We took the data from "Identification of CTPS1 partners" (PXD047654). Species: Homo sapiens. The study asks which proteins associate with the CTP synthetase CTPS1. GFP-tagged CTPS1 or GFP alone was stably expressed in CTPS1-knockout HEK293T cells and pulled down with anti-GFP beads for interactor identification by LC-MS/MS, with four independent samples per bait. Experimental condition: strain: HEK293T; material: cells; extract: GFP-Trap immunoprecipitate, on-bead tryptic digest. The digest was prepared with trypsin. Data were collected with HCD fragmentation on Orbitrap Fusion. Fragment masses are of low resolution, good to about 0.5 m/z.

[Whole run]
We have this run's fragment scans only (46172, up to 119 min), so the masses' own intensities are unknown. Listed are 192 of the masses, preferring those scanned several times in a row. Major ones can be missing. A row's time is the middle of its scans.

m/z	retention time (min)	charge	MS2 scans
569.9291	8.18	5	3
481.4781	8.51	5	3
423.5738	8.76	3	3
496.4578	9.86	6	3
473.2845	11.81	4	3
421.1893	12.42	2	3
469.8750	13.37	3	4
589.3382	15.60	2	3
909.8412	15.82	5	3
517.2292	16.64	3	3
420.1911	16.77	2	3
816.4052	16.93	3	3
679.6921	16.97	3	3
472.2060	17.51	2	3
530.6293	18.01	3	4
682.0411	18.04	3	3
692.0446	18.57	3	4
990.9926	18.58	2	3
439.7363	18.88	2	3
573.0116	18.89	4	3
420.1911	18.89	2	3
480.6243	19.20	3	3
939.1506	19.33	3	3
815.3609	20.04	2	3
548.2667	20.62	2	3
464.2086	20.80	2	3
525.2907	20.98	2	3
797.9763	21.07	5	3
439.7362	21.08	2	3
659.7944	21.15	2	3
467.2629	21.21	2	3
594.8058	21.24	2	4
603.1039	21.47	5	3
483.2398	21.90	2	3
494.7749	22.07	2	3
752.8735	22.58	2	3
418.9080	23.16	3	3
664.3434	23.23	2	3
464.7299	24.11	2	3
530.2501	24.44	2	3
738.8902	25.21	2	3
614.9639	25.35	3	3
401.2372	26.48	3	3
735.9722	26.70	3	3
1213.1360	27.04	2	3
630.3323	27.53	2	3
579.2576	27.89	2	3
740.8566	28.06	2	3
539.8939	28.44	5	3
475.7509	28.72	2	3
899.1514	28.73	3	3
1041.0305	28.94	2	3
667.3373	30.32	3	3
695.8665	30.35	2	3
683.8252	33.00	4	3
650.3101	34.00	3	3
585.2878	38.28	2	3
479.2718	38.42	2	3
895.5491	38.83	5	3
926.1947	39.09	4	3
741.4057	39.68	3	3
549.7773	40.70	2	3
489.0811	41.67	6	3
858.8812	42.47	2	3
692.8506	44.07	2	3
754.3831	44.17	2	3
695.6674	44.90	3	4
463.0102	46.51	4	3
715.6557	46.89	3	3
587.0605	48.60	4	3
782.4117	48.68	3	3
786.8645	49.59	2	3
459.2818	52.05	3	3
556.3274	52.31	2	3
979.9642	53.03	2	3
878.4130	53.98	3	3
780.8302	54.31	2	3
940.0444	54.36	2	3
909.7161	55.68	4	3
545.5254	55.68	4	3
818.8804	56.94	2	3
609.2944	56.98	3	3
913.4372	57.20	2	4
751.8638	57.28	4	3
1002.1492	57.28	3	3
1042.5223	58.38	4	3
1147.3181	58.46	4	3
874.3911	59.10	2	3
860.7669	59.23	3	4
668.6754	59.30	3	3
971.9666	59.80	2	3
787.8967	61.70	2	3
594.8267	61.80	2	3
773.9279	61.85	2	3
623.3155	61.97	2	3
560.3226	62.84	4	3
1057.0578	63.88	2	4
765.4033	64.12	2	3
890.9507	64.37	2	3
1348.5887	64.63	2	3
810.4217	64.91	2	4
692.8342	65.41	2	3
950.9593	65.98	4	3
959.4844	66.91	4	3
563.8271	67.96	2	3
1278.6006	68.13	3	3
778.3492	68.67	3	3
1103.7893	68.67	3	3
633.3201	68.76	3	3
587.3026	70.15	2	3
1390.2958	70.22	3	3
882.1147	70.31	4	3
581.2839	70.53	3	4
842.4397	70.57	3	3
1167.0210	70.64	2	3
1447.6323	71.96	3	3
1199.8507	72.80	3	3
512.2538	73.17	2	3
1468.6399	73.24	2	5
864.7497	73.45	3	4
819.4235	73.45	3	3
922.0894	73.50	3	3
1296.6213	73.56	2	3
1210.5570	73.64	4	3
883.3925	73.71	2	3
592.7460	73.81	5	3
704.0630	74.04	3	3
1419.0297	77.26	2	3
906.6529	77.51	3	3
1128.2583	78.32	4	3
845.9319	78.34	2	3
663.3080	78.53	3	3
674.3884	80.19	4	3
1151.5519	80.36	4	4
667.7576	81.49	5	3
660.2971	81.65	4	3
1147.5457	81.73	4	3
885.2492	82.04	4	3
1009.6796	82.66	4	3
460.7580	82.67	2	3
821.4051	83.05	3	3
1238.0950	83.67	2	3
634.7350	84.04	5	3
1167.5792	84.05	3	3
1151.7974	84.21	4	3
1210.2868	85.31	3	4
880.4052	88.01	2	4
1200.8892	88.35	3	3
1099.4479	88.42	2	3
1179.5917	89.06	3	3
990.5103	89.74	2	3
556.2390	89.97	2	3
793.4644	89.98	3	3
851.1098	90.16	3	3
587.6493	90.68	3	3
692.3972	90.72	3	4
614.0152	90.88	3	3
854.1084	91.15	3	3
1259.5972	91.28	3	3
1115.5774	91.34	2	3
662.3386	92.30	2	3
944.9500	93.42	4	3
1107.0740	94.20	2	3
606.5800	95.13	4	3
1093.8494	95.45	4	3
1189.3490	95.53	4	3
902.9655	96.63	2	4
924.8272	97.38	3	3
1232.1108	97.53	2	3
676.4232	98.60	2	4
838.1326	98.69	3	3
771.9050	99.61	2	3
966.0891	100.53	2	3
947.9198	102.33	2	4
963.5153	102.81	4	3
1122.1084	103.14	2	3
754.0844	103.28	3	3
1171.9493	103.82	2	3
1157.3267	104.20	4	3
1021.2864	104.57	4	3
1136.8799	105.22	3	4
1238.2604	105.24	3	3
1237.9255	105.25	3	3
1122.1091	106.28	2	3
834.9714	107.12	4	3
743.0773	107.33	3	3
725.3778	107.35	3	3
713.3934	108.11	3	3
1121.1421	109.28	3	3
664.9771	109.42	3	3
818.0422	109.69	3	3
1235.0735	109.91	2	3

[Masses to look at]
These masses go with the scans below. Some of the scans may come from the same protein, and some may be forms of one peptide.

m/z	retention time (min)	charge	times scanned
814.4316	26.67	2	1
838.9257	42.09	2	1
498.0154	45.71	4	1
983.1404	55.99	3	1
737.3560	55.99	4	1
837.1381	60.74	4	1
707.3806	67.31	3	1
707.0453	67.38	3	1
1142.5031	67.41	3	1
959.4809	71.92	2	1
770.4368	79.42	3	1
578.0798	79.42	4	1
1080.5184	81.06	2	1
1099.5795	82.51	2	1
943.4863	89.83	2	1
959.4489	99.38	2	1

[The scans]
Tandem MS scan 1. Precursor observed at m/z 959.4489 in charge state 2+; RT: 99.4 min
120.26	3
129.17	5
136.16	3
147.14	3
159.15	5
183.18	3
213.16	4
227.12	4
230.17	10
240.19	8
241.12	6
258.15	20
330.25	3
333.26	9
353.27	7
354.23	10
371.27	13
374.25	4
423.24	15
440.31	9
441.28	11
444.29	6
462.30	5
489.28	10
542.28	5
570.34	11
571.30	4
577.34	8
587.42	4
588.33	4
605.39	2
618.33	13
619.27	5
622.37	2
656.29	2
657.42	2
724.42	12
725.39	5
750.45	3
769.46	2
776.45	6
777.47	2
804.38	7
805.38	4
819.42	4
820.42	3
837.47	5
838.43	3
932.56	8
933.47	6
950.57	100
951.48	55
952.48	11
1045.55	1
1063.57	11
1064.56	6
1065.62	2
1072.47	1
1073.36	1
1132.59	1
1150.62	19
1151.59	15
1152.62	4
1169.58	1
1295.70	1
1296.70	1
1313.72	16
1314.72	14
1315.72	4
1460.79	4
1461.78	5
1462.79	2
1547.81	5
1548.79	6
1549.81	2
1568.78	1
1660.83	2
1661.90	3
Annotated peaks: 147.14 y1+ | 333.26 y2+ | 462.30 y3+ | 577.34 y4+ | 724.42 y5+ | 1063.57 y8+ | 1150.62 y9+ | 1313.72 y10+ | 1460.79 y11+ | 1547.81 y12+ | 1660.83 y13+ | 258.15 b2+ | 371.27 b3+ | 605.39 b5+ | 1065.62 b9+ | 129.17 y1-H2O+ | 444.29 y3-H2O+ | 932.56 y7-H2O+ | 1045.55 y8-H2O+ | 1132.59 y9-H2O+ | 1295.70 y10-H2O+ | 240.19 b2-H2O+ | 353.27 b3-H2O+ | 354.23 b3-NH3+ | 440.31 b4-H2O+ | 441.28 b4-NH3+ | 587.42 b5-H2O+ | 750.45 b6-H2O+ | 837.47 b7-H2O+ | 1568.78 b13-NH3+ | 230.17 a2+ | 120.26 imm F | 136.16 imm Y | 159.15 imm W | 725.39 y5+ M+1 | 1064.56 y8+ M+1 | 1151.59 y9+ M+1 | 1314.72 y10+ M+1
Interpretation: QELSFYSIPEFDEWK
Chance of being right: 99%
Protein: DNA topoisomerase 2-beta (TOP2B, Q02880)

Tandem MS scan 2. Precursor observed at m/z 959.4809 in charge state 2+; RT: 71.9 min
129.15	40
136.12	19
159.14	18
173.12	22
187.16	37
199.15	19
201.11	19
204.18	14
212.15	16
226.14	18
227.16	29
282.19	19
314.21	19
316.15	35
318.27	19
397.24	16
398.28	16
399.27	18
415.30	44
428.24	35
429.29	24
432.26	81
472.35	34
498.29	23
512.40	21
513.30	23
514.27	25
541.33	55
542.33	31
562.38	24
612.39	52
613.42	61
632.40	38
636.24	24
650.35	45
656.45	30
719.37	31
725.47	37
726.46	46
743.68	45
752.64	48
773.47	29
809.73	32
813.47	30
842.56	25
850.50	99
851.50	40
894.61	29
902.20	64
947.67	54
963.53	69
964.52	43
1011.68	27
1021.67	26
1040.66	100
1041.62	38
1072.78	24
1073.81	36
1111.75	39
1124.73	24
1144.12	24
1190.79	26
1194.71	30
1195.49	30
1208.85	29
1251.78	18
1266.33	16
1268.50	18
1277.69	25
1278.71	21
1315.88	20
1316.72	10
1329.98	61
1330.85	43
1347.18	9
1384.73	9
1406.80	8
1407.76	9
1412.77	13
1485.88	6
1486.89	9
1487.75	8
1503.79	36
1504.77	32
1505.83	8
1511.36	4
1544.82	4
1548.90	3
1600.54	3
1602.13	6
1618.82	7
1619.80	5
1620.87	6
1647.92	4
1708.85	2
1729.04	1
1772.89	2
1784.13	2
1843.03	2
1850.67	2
Annotated peaks: 204.18 y2+ | 318.27 y3+ | 432.26 y4+ | 650.35 y5+ | 850.50 y7+ | 963.53 y8+ | 1190.79 y10+ | 1277.69 y11+ | 1406.80 y12+ | 1503.79 y13+ | 752.64 y13++ | 1618.82 y14+ | 187.16 b2+ | 415.30 b4+ | 512.40 b5+ | 842.56 b8+ | 1486.89 b13+ | 129.15 y1-H2O+ | 632.40 y5-H2O+ | 1485.88 y13-H2O+ | 282.19 b3-H2O+ | 397.24 b4-H2O+ | 398.28 b4-NH3+ | 1251.78 b12-NH3+ | 159.14 a2+ | 851.50 y7+ M+1 | 964.52 y8+ M+1 | 1278.71 y11+ M+1 | 1487.75 b13+ M+1 | 1504.77 y13+ M+1 | 1619.80 y14+ M+1
Interpretation: VSIDPESNIISIW[+31.9898]NNGK
Chance of being right: 90%
Protein: DNA topoisomerase 2-beta (TOP2B, Q02880)

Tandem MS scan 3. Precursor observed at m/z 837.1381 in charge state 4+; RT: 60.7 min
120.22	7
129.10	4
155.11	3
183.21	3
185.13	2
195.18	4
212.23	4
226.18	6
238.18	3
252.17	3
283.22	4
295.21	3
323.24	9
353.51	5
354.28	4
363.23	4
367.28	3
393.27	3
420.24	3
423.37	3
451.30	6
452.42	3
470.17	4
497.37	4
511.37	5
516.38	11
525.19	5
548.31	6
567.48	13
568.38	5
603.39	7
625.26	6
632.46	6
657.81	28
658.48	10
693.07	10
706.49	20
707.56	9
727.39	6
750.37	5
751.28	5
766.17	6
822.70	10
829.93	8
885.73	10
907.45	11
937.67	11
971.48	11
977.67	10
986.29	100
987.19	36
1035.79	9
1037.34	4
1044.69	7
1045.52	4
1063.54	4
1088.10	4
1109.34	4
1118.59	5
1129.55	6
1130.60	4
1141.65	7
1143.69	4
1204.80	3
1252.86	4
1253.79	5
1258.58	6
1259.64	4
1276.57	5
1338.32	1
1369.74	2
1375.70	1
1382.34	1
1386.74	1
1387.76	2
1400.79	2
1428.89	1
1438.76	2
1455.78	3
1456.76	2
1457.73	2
Annotated peaks: 516.38 y5+ | 603.39 y6+ | 750.37 y7+ | 1143.69 y10+ | 1386.74 y12+ | 937.67 y17++ | 986.29 y18++ | 657.81 y18+++ | 1109.34 y20++ | 470.17 b5+ | 1129.55 b11+ | 1276.57 b12+ | 1375.70 b13+ | 1044.69 b20++ | 238.18 b3-H2O+ | 567.48 b6-NH3+ | 971.48 b19-H2O++ | 1035.79 y19++ or b20-H2O++ | 120.22 imm F | 568.38 b6-NH3+ M+1 | 1130.60 b11+ M+1
Interpretation: ASPITNDGEDEFVPSDGLDKDEYTFSPGKSK
Chance of being right: 90%
Protein: DNA topoisomerase 2-beta (TOP2B, Q02880)

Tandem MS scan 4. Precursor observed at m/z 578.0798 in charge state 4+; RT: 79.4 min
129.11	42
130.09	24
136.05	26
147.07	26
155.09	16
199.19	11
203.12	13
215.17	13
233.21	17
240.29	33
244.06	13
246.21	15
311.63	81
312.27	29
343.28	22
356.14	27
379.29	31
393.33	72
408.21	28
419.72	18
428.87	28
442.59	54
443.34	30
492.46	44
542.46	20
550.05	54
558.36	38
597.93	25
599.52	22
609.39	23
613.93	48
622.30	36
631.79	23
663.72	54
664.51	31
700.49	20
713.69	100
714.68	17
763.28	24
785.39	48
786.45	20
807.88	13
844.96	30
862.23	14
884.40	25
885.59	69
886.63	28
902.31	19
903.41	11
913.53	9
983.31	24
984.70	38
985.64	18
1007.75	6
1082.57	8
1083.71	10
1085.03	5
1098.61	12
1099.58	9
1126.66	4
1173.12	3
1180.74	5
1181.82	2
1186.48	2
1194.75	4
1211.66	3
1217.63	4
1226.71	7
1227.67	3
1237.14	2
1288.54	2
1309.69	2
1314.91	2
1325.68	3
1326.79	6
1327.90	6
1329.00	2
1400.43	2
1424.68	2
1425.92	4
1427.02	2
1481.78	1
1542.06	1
Annotated peaks: 147.07 y1+ | 246.21 y2+ | 700.49 y6+ | 885.59 y8+ | 984.70 y9+ | 1083.71 y10+ | 542.46 y10++ | 1211.66 y11+ | 1326.79 y12+ | 1425.92 y13+ | 713.69 y13++ | 763.28 y14++ | 844.96 y15++ | 902.31 y16++ | 1126.66 y20++ | 408.21 b4+ | 622.30 b6+ | 311.63 b6++ | 785.39 b7+ | 393.33 b7++ | 884.40 b8+ | 492.46 b9++ | 550.05 b10++ | 1226.71 b11+ | 613.93 b11++ | 1325.68 b12+ | 1424.68 b13+ | 1481.78 b14+ | 862.23 b16++ | 983.31 b18++ | 1082.57 b20++ | 129.11 y1-H2O+ | 1194.75 y11-NH3+ | 1309.69 y12-NH3+ | 442.59 b12+++ or b8++ | 663.72 b12++ or y12++ | 1098.61 b10+ or y19++ | 136.05 imm Y | 786.45 b7+ M+1 | 886.63 y8+ M+1 | 985.64 y9+ M+1 | 1227.67 b11+ M+1 | 1427.02 y13+ M+1
Interpretation: GGRHVDYVVDQVVGKLIEVVK
Chance of being right: 99%
Protein: DNA topoisomerase 2-beta (TOP2B, Q02880)

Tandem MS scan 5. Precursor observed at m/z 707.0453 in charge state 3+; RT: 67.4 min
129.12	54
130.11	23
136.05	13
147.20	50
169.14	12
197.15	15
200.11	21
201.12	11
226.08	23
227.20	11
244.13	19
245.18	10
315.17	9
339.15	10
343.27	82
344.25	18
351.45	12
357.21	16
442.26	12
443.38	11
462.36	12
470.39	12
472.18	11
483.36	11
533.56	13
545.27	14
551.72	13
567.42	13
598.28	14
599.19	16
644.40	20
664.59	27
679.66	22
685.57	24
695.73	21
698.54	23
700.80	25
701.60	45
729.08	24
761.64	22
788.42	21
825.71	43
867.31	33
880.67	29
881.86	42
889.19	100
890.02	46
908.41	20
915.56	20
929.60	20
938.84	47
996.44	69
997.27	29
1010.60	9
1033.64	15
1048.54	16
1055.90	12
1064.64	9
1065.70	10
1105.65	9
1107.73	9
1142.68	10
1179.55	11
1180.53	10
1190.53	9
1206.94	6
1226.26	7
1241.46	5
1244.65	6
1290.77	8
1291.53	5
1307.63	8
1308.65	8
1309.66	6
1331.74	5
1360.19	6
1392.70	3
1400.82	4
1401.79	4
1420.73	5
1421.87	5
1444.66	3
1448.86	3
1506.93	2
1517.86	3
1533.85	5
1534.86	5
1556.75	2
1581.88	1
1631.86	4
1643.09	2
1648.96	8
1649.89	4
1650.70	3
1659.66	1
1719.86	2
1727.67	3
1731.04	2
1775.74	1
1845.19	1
Annotated peaks: 147.20 y1+ | 343.27 y3+ | 545.27 y5+ | 695.73 y12++ | 761.64 y13++ | 825.71 y14++ | 881.86 y15++ | 938.84 y16++ | 996.44 y17++ | 664.59 y17+++ | 244.13 b2+ | 357.21 b3+ | 470.39 b4+ | 598.28 b5+ | 788.42 b13++ | 889.19 b15++ | 129.12 y1-H2O+ | 1631.86 y14-H2O+ | 226.08 b2-H2O+ | 339.15 b3-H2O+ | 442.26 a4+ | 136.05 imm Y
Interpretation: KDLIQMLVQRGYESDPVK
Chance of being right: 99%
Protein: DNA topoisomerase 2-beta (TOP2B, Q02880)

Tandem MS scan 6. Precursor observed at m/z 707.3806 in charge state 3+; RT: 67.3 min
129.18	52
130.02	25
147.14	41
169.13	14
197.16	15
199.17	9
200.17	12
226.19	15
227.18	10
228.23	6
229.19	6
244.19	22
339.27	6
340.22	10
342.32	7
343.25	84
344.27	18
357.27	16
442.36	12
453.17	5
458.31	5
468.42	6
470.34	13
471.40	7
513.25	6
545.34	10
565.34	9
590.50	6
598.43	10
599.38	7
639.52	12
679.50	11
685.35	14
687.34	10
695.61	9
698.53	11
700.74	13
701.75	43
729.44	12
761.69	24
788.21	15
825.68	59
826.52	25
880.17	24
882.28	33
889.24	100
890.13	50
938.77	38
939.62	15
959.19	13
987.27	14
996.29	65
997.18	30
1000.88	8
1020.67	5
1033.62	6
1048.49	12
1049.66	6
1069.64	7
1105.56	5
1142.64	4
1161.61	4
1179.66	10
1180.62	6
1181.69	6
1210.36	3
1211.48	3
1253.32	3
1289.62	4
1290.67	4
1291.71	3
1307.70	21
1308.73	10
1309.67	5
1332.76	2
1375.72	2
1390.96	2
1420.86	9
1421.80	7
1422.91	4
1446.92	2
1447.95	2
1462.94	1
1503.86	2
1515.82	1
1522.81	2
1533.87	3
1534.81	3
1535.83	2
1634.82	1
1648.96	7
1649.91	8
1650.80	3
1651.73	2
Annotated peaks: 147.14 y1+ | 343.25 y3+ | 458.31 y4+ | 545.34 y5+ | 639.52 y11++ | 1390.96 y12+ | 761.69 y13++ | 825.68 y14++ | 882.28 y15++ | 938.77 y16++ | 996.29 y17++ | 244.19 b2+ | 357.27 b3+ | 470.34 b4+ | 598.43 b5+ | 729.44 b6+ | 1069.64 b9+ | 788.21 b13++ | 889.24 b15++ | 129.18 y1-H2O+ | 1033.62 y9-NH3+ | 1161.61 y10-NH3+ | 1503.86 y13-H2O+ | 226.19 b2-H2O+ | 339.27 b3-H2O+ | 340.22 b3-NH3+ | 880.17 b15-H2O++ | 442.36 a4+ | 987.27 b17++ or y17-H2O++
Interpretation: KDLIQMLVQRGYESDPVK isolated at M+1
Chance of being right: 99%
Protein: DNA topoisomerase 2-beta (TOP2B, Q02880)

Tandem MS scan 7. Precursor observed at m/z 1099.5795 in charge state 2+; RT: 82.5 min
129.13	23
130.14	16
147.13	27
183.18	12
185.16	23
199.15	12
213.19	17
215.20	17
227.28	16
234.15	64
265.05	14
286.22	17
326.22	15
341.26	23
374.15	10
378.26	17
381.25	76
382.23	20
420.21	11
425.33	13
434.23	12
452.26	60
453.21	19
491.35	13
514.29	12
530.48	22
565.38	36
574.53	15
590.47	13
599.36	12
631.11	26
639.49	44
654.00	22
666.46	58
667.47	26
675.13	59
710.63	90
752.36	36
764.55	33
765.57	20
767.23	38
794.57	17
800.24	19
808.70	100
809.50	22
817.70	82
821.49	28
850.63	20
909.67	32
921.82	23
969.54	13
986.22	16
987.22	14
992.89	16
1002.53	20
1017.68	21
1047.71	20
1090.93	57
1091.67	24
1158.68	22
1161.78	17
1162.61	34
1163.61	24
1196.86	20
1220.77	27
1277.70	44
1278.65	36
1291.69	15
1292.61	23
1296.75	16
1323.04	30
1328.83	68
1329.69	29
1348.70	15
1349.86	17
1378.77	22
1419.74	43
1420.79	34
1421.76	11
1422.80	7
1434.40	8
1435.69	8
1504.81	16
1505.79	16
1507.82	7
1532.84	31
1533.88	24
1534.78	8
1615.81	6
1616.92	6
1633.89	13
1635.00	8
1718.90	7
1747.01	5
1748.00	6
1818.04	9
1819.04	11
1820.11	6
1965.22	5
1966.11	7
Annotated peaks: 147.13 y1+ | 234.15 y2+ | 381.25 y3+ | 452.26 y4+ | 565.38 y5+ | 666.46 y6+ | 850.63 y8+ | 1505.79 y15+ | 227.28 b2+ | 374.15 b3+ | 530.48 b4+ | 764.55 b6+ | 821.49 b7+ | 1047.71 b9+ | 1162.61 b10+ | 1277.70 b11+ | 639.49 b11++ | 1348.70 b12+ | 675.13 b12++ | 1419.74 b13+ | 710.63 b13++ | 1532.84 b14+ | 767.23 b14++ | 1633.89 b15+ | 817.70 b15++ | 1747.01 b16+ | 1818.04 b17+ | 909.67 b17++ | 1965.22 b18+ | 129.13 y1-H2O+ | 434.23 y4-H2O+ | 1615.81 b15-H2O+ | 199.15 a2+ | 1504.81 a14+ | 1718.90 a16+ | 1090.93 parent-H2O++ | 382.23 y3+ M+1 | 453.21 y4+ M+1 | 667.47 y6+ M+1 | 765.57 b6+ M+1 | 1163.61 b10+ M+1 | 1278.65 b11+ M+1 | 1420.79 b13+ M+1 | 1533.88 b14+ M+1 | 1635.00 b15+ M+1 | 1748.00 b16+ M+1 | 1819.04 b17+ M+1 | 1966.11 b18+ M+1
Interpretation: ILFRYAGPEDDAAITLAFSK
Chance of being right: 99%
Protein: DNA topoisomerase 2-beta (TOP2B, Q02880)

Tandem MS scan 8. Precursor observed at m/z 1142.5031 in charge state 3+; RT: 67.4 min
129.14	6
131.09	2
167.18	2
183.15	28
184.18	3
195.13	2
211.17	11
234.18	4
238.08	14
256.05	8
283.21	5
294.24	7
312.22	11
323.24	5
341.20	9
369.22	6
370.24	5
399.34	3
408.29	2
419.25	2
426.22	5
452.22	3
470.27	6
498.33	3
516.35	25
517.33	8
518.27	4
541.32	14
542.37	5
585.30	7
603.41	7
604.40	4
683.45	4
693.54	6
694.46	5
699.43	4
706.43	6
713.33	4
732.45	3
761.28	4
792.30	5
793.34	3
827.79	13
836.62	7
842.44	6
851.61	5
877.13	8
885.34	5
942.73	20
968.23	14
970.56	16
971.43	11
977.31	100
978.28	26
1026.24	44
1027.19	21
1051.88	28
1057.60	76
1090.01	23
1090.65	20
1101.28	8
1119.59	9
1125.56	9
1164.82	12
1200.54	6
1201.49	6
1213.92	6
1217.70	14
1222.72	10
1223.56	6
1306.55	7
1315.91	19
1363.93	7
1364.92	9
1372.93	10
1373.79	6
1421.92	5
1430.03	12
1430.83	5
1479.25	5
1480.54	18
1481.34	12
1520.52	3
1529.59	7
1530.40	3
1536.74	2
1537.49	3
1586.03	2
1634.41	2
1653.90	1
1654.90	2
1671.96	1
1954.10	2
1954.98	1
Against scan 3, the neutral mass is about 79.96 Da heavier. Recurring here: that scan's b5+, y5+ and y6+. Shifted by that mass, divided by the ion's charge: scan 3's y17++ to 977.31, y18++ to 1026.24.
Annotated peaks: 234.18 y2+ | 419.25 y4+ | 516.35 y5+ | 603.41 y6+ | 851.61 y8+ | 426.22 y8++ | 1671.96 y15+ | 836.62 y15++ | 977.31 y17++ | 1026.24 y18++ | 1421.92 y25++ | 1057.60 y28+++ | 1634.41 y29++ | 1090.01 y29+++ | 256.05 b3+ | 369.22 b4+ | 470.27 b5+ | 699.43 b7+ | 129.14 y1-H2O+ | 498.33 y5-H2O+ | 585.30 y6-H2O+ | 732.45 y7-H2O+ | 1125.56 y10-H2O+ | 1164.82 y21-H3PO4++ | 1372.93 y25-H3PO4++ | 1430.03 y26-H3PO4++ | 1480.54 y27-H3PO4++ | 1536.74 y28-H3PO4++ | 238.08 b3-H2O+ | 452.22 b5-H2O+ | 131.09 a2+ | 341.20 a4+ | 827.79 y15-H2O++ or y15-NH3++ | 517.33 y5+ M+1
Interpretation: ASPITNDGEDEFVPS[+79.9663]DGLDKDEYTFSPGKSK
Chance of being right: 60%
Competing matches: ASPITNDGEDEFVPSDGLDKDEYTFS[+79.9663]PGKSK (25%)
Too few site-determining ions to place the modification firmly.
Protein: DNA topoisomerase 2-beta (TOP2B, Q02880)

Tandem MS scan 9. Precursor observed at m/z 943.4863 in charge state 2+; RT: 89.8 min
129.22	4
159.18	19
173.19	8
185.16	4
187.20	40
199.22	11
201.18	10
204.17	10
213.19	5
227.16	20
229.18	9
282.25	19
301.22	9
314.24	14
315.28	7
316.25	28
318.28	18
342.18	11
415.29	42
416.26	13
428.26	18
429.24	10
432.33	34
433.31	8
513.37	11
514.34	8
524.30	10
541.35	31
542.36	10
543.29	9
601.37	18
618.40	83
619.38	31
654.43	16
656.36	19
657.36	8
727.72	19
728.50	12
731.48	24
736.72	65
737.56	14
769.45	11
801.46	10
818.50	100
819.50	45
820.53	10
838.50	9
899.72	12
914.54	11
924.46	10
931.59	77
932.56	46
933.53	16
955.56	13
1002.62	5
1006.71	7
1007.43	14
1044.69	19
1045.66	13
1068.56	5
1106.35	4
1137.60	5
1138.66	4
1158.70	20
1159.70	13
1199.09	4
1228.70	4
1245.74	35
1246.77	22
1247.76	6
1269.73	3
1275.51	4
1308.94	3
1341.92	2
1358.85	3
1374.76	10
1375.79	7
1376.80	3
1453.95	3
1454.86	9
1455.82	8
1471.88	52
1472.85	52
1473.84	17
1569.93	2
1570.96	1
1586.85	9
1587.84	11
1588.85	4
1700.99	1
Relative to scan 2, the neutral mass is about 31.99 Da lighter. Shared peaks include that scan's b2+, b4+, y2+, y3+ and y4+. Moved by the same mass: scan 2's b13+ to 1454.86, y5+ to 618.40, y7+ to 818.50, y8+ to 931.59, y10+ to 1158.70.
Annotated peaks: 204.17 y2+ | 318.28 y3+ | 432.33 y4+ | 618.40 y5+ | 731.48 y6+ | 818.50 y7+ | 931.59 y8+ | 1044.69 y9+ | 1158.70 y10+ | 1245.74 y11+ | 1374.76 y12+ | 1471.88 y13+ | 736.72 y13++ | 1586.85 y14+ | 187.20 b2+ | 415.29 b4+ | 955.56 b9+ | 1068.56 b10+ | 1454.86 b13+ | 129.22 y1-H2O+ | 301.22 y3-NH3+ | 601.37 y5-NH3+ | 801.46 y7-NH3+ | 914.54 y8-NH3+ | 1228.70 y11-NH3+ | 1453.95 y13-H2O+ | 1569.93 y14-NH3+ | 282.25 b3-H2O+ | 1137.60 b11-H2O+ | 416.26 b4+ M+1 | 433.31 y4+ M+1 | 619.38 y5+ M+1 | 819.50 y7+ M+1 | 932.56 y8+ M+1 | 1045.66 y9+ M+1 | 1159.70 y10+ M+1 | 1246.77 y11+ M+1 | 1375.79 y12+ M+1 | 1455.82 b13+ M+1 | 1472.85 y13+ M+1 | 1570.96 y14-NH3+ M+1 | 1587.84 y14+ M+1
Interpretation: VSIDPESNIISIWNNGK
Chance of being right: 99%
Protein: DNA topoisomerase 2-beta (TOP2B, Q02880)

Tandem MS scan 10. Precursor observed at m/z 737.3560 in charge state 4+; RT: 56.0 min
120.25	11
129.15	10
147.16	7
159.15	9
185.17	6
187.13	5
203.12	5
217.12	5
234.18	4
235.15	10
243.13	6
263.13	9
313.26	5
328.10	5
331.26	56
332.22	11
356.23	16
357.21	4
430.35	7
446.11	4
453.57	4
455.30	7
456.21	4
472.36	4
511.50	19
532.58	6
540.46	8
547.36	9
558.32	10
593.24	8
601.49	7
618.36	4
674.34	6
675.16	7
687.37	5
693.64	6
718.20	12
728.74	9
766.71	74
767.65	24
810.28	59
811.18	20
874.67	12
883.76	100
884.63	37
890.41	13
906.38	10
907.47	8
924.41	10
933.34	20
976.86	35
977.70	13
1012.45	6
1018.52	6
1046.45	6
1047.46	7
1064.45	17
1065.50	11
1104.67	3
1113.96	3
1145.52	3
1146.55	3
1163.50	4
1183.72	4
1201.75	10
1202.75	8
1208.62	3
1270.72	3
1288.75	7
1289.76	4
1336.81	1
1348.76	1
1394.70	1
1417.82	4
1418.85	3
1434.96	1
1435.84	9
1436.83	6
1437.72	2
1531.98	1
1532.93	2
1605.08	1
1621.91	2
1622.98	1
Annotated peaks: 147.16 y1+ | 234.18 y2+ | 331.26 y3+ | 430.35 y4+ | 558.32 y5+ | 1434.96 y13+ | 718.20 y13++ | 1531.98 y14+ | 766.71 y14++ | 511.50 y14+++ | 810.28 y15++ | 883.76 y16++ | 933.34 y17++ | 976.86 y18++ | 263.13 b2+ | 593.24 b5+ | 924.41 b8+ | 129.15 y1-H2O+ | 217.12 y2-NH3+ | 313.26 y3-H2O+ | 1183.72 y11-NH3+ | 1417.82 y13-NH3+ | 446.11 b4-H2O+ | 906.38 b8-H2O+ | 1064.45 b10-H2O+ | 1163.50 b11-H2O+ | 235.15 a2+ | 540.46 y5-H2O+ or y15+++ | 120.25 imm F | 1065.50 b10-H2O+ M+1 | 1418.85 y13-NH3+ M+1
Interpretation: FDSNEEDSASVFSPSFGLKQTDKVPSK
Chance of being right: 99%
Protein: DNA topoisomerase 2-beta (TOP2B, Q02880)

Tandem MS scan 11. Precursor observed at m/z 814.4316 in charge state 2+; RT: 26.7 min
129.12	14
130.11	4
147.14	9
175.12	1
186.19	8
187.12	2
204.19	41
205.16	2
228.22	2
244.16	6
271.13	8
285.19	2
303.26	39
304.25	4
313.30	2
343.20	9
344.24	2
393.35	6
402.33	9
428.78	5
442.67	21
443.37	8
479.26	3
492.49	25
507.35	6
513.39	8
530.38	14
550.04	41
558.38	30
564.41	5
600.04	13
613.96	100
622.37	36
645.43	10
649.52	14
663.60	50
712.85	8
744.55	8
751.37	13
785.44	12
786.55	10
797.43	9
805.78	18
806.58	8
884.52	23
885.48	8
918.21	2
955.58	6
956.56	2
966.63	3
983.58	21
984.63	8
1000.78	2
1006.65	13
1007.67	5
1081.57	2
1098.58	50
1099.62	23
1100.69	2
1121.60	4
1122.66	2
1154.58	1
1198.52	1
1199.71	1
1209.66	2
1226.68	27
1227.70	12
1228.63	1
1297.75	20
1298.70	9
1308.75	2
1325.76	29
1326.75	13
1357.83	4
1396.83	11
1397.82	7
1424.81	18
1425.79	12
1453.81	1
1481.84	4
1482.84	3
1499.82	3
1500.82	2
Compared with scan 4, this peptide measures about 681.44 Da lighter. Recurring here: that scan's b9++, b10++, b11+, b11++, b12+, b13+, b14+ and y1+. Moved by the same mass: that scan's y8+ to 204.19 (y2+ here), y9+ to 303.26 (y3+ here), y10+ to 402.33 (y4+ here), y11+ to 530.38 (y5+ here), y12+ to 645.43 (y6+ here).
Annotated peaks: 147.14 y1+ | 204.19 y2+ | 303.26 y3+ | 402.33 y4+ | 530.38 y5+ | 645.43 y6+ | 744.55 y7+ | 1006.65 y9+ | 1121.60 y10+ | 1357.83 y12+ | 271.13 b3+ | 507.35 b5+ | 622.37 b6+ | 785.44 b7+ | 393.35 b7++ | 884.52 b8+ | 983.58 b9+ | 492.49 b9++ | 1098.58 b10+ | 550.04 b10++ | 1226.68 b11+ | 613.96 b11++ | 1325.76 b12+ | 663.60 b12++ | 1424.81 b13+ | 1481.84 b14+ | 129.12 y1-H2O+ | 186.19 y2-H2O+ | 513.39 y5-NH3+ | 966.63 b9-NH3+ | 1081.57 b10-NH3+ | 1209.66 b11-NH3+ | 1308.75 b12-NH3+ | 479.26 a5+ | 955.58 a9+ | 1297.75 a12+ | 1396.83 a13+ | 805.78 parent-H2O++ | 885.48 b8+ M+1 | 984.63 b9+ M+1 | 1007.67 y9+ M+1 | 1099.62 b10+ M+1 | 1122.66 y10+ M+1 | 1227.70 b11+ M+1 | 1326.75 b12+ M+1 | 1425.79 b13+ M+1 | 1482.84 b14+ M+1
Interpretation: GGRHVDYVVDQVVGK
Chance of being right: 99%
Protein: DNA topoisomerase 2-beta (TOP2B, Q02880)

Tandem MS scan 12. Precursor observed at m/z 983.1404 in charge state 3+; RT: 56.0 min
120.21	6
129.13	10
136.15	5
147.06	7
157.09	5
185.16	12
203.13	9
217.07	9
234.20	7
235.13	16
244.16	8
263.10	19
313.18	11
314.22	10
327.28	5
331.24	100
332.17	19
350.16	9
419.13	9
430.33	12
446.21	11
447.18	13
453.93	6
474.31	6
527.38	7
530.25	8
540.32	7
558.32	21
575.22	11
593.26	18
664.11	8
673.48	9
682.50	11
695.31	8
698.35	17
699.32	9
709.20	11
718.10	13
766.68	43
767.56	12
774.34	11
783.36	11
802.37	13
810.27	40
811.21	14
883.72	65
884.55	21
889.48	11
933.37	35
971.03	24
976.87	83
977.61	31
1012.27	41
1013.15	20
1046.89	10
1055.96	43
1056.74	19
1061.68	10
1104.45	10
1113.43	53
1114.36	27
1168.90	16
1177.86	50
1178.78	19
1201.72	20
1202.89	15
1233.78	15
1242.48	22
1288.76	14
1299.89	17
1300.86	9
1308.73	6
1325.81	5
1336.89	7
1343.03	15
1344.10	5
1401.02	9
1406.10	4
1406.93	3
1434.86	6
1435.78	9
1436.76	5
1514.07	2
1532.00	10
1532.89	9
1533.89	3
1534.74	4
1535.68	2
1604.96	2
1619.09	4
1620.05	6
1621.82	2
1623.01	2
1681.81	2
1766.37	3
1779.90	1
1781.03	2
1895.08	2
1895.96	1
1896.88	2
Annotated peaks: 147.06 y1+ | 234.20 y2+ | 331.24 y3+ | 430.33 y4+ | 558.32 y5+ | 673.48 y6+ | 774.34 y7+ | 1434.86 y13+ | 718.10 y13++ | 1532.00 y14+ | 766.68 y14++ | 1619.09 y15+ | 810.27 y15++ | 883.72 y16++ | 933.37 y17++ | 1012.27 y19++ | 1055.96 y20++ | 1113.43 y21++ | 1177.86 y22++ | 1242.48 y23++ | 1343.03 y25++ | 263.10 b2+ | 350.16 b3+ | 593.26 b5+ | 1308.73 b24++ | 1401.02 b26++ | 129.13 y1-H2O+ | 217.07 y2-NH3+ | 313.18 y3-H2O+ | 446.21 b4-H2O+ | 447.18 b4-NH3+ | 575.22 b5-H2O+ | 235.13 a2+ | 1532.89 y14+ M+1
Interpretation: FDSNEEDSASVFSPSFGLKQTDKVPSK isolated at M+1
Chance of being right: 80%
Competing matches: FDSNEEDSASVFSPSFGLKQ[+0.9840]TDKVPSK (20%)
Either deamidation, or the instrument picked a heavier isotope.
Protein: DNA topoisomerase 2-beta (TOP2B, Q02880)

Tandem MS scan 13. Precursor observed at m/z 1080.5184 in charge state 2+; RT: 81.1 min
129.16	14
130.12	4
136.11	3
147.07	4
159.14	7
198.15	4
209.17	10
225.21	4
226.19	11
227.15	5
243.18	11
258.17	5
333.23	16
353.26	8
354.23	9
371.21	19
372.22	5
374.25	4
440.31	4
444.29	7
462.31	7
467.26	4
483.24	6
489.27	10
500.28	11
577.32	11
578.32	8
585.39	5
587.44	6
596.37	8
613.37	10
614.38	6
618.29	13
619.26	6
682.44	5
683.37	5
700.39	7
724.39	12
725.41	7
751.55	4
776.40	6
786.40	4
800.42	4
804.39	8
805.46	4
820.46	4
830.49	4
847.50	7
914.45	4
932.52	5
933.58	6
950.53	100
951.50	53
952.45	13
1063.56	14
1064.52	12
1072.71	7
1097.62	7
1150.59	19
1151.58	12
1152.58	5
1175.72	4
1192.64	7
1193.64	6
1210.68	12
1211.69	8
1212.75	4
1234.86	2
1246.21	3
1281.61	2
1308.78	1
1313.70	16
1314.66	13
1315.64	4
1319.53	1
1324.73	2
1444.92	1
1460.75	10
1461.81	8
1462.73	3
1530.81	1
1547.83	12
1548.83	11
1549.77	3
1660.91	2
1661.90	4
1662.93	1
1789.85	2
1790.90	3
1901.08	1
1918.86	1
Against scan 1, this peptide measures about 242.14 Da heavier. Shared peaks include scan 1's y4+, y5+, y8+, y9+, y10+, y11+, y12+ and y13+. Shifted by that mass: scan 1's b2+ to 500.28 (b4+ here), b3+ to 613.37 (b5+ here), b5+ to 847.50 (b7+ here).
Annotated peaks: 147.07 y1+ | 333.23 y2+ | 462.31 y3+ | 577.32 y4+ | 724.39 y5+ | 950.53 y7+ | 1063.56 y8+ | 1150.59 y9+ | 1313.70 y10+ | 1460.75 y11+ | 1547.83 y12+ | 1660.91 y13+ | 1789.85 y14+ | 243.18 b2+ | 371.21 b3+ | 500.28 b4+ | 613.37 b5+ | 700.39 b6+ | 847.50 b7+ | 1097.62 b9+ | 1210.68 b10+ | 914.45 b15++ | 129.16 y1-H2O+ | 444.29 y3-H2O+ | 932.52 y7-H2O+ | 933.58 y7-NH3+ | 1530.81 y12-NH3+ | 225.21 b2-H2O+ | 226.19 b2-NH3+ | 353.26 b3-H2O+ | 354.23 b3-NH3+ | 483.24 b4-NH3+ | 596.37 b5-NH3+ | 682.44 b6-H2O+ | 683.37 b6-NH3+ | 830.49 b7-NH3+ | 1192.64 b10-H2O+ | 585.39 a5+ | 136.11 imm Y | 159.14 imm W | 372.22 b3+ M+1 | 725.41 y5+ M+1 | 951.50 y7+ M+1 | 1151.58 y9+ M+1 | 1211.69 b10+ M+1 | 1314.66 y10+ M+1 | 1461.81 y11+ M+1 | 1548.83 y12+ M+1
Interpretation: NKQELSFYSIPEFDEWK
Chance of being right: 99%
Protein: DNA topoisomerase 2-beta (TOP2B, Q02880)

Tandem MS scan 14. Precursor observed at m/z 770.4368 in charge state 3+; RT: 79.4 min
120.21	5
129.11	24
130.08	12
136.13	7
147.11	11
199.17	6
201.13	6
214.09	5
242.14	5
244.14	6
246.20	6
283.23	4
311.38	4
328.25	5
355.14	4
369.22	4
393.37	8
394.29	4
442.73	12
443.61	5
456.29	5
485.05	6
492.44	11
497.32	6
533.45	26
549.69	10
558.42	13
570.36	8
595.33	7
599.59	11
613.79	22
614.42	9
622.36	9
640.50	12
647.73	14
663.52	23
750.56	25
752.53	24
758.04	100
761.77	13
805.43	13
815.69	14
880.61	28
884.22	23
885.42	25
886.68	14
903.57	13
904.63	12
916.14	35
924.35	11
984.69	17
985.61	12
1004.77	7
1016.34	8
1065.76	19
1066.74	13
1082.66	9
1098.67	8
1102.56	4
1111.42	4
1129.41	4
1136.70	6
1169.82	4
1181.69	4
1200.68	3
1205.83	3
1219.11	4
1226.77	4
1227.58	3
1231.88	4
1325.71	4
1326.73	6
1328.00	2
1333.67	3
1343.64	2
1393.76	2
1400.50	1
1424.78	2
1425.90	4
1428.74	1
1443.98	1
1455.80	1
The same neutral mass as scan 4, at another charge and at about the same time. Shared peaks include that scan's b12+, b13+, y1+, y2+, y8+, y9+, y12+ and y13+.
Annotated peaks: 147.11 y1+ | 246.20 y2+ | 885.42 y8+ | 984.69 y9+ | 1326.73 y12+ | 1425.90 y13+ | 622.36 b6+ | 884.22 b8+ | 492.44 b9++ | 549.69 b10++ | 613.79 b11++ | 1325.71 b12+ | 663.52 b12++ | 1424.78 b13+ | 805.43 b15++ | 129.11 y1-H2O+ | 456.29 y4-H2O+ | 533.45 y10-H2O++ | 442.73 b8++ or b12+++ | 985.61 y9+ M+1
Interpretation: GGRHVDYVVDQVVGKLIEVVK
Chance of being right: 99%
Protein: DNA topoisomerase 2-beta (TOP2B, Q02880)

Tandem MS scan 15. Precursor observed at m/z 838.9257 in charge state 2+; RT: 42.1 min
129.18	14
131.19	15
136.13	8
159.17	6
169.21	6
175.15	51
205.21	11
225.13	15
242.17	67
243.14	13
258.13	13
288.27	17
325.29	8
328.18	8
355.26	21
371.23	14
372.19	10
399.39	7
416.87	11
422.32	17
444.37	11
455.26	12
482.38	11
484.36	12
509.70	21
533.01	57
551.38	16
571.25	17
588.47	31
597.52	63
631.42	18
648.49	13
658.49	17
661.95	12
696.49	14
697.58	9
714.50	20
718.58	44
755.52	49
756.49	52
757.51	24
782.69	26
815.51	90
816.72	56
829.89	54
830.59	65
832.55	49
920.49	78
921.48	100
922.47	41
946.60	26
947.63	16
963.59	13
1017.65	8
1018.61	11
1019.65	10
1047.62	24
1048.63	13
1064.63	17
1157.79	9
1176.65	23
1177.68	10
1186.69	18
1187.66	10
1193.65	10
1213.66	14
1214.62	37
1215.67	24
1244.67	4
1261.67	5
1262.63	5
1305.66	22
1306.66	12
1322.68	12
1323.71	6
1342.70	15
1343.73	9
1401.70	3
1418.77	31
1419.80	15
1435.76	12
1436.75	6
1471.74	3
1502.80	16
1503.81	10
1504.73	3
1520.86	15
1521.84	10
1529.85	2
Annotated peaks: 175.15 y1+ | 551.38 y4+ | 648.49 y5+ | 832.55 y7+ | 416.87 y7++ | 963.59 y8+ | 482.38 y8++ | 1064.63 y9+ | 533.01 y9++ | 1193.65 y10+ | 597.52 y10++ | 1322.68 y11+ | 661.95 y11++ | 1435.76 y12+ | 718.58 y12++ | 782.69 y13++ | 242.17 b2+ | 355.26 b3+ | 484.36 b4+ | 714.50 b6+ | 1502.80 b13+ | 371.23 y3-NH3+ | 631.42 y5-NH3+ | 1047.62 y9-NH3+ | 1176.65 y10-NH3+ | 1305.66 y11-NH3+ | 225.13 b2-NH3+ | 696.49 b6-H2O+ | 1261.67 a11+ | 829.89 parent-H2O++ | 136.13 imm Y | 1048.63 y9-NH3+ M+1 | 1177.68 y10-NH3+ M+1 | 1306.66 y11-NH3+ M+1 | 1323.71 y11+ M+1 | 1436.75 y12+ M+1 | 1503.81 b13+ M+1
Interpretation: LQLEETMPSPYGRR
Chance of being right: 99%
Protein: DNA topoisomerase 2-beta (TOP2B, Q02880)

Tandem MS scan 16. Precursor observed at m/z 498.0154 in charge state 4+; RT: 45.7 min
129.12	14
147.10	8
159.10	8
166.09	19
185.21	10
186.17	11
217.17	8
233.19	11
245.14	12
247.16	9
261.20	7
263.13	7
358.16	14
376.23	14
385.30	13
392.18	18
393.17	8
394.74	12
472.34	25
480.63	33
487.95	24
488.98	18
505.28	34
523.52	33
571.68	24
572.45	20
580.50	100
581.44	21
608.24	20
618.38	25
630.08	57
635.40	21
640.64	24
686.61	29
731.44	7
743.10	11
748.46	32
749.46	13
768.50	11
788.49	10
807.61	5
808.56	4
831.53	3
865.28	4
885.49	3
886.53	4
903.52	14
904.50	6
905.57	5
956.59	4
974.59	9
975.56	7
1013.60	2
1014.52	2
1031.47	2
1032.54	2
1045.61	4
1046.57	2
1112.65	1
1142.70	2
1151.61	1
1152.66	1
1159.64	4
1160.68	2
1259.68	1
Annotated peaks: 147.10 y1+ | 788.49 y6+ | 394.74 y6++ | 903.52 y7+ | 974.59 y8+ | 487.95 y8++ | 1045.61 y9+ | 523.52 y9++ | 1159.64 y10+ | 580.50 y10++ | 630.08 y11++ | 686.61 y12++ | 743.10 y13++ | 807.61 y14++ | 865.28 y15++ | 261.20 b2+ | 376.23 b3+ | 505.28 b4+ | 618.38 b5+ | 731.44 b6+ | 129.12 y1-H2O+ | 245.14 y2-NH3+ | 885.49 y7-H2O+ | 886.53 y7-NH3+ | 956.59 y8-H2O+ | 358.16 b3-H2O+ | 233.19 a2+ | 904.50 y7+ M+1 | 975.56 y8+ M+1 | 1046.57 y9+ M+1 | 1160.68 y10+ M+1
Interpretation: IFDEILVNAADNKQRDK
Chance of being right: 99%
Protein: DNA topoisomerase 2-beta (TOP2B, Q02880)

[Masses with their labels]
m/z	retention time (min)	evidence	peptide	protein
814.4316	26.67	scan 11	GGRHVDYVVDQVVGK	TOP2B
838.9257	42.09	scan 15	LQLEETMPSPYGRR	TOP2B
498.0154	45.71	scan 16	IFDEILVNAADNKQRDK	TOP2B
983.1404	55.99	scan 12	FDSNEEDSASVFSPSFGLKQTDKVPSK isolated at M+1 (uncertain)	TOP2B
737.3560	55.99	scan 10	FDSNEEDSASVFSPSFGLKQTDKVPSK	TOP2B
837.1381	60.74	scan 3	ASPITNDGEDEFVPSDGLDKDEYTFSPGKSK	TOP2B
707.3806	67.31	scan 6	KDLIQMLVQRGYESDPVK isolated at M+1	TOP2B
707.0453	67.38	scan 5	KDLIQMLVQRGYESDPVK	TOP2B
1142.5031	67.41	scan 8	ASPITNDGEDEFVPS[+79.9663]DGLDKDEYTFSPGKSK (site uncertain)	TOP2B
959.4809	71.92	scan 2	VSIDPESNIISIW[+31.9898]NNGK	TOP2B
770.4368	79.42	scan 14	GGRHVDYVVDQVVGKLIEVVK	TOP2B
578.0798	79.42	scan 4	GGRHVDYVVDQVVGKLIEVVK	TOP2B
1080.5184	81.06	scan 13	NKQELSFYSIPEFDEWK	TOP2B
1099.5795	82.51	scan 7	ILFRYAGPEDDAAITLAFSK	TOP2B
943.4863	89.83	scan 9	VSIDPESNIISIWNNGK	TOP2B
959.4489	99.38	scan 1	QELSFYSIPEFDEWK	TOP2B

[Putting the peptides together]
- Scans 1, 2, 3, 4, 5, 6, 7, 8, 9, 10, 11, 12, 13, 14, 15 and 16: 11 peptides of DNA topoisomerase 2-beta (TOP2B, Q02880). These scans cover residues 105-121, 128-144, 343-363, 604-620, 657-676, 1092-1109, 1228-1241, 1399-1429 and 1464-1490 of its 1626 residues.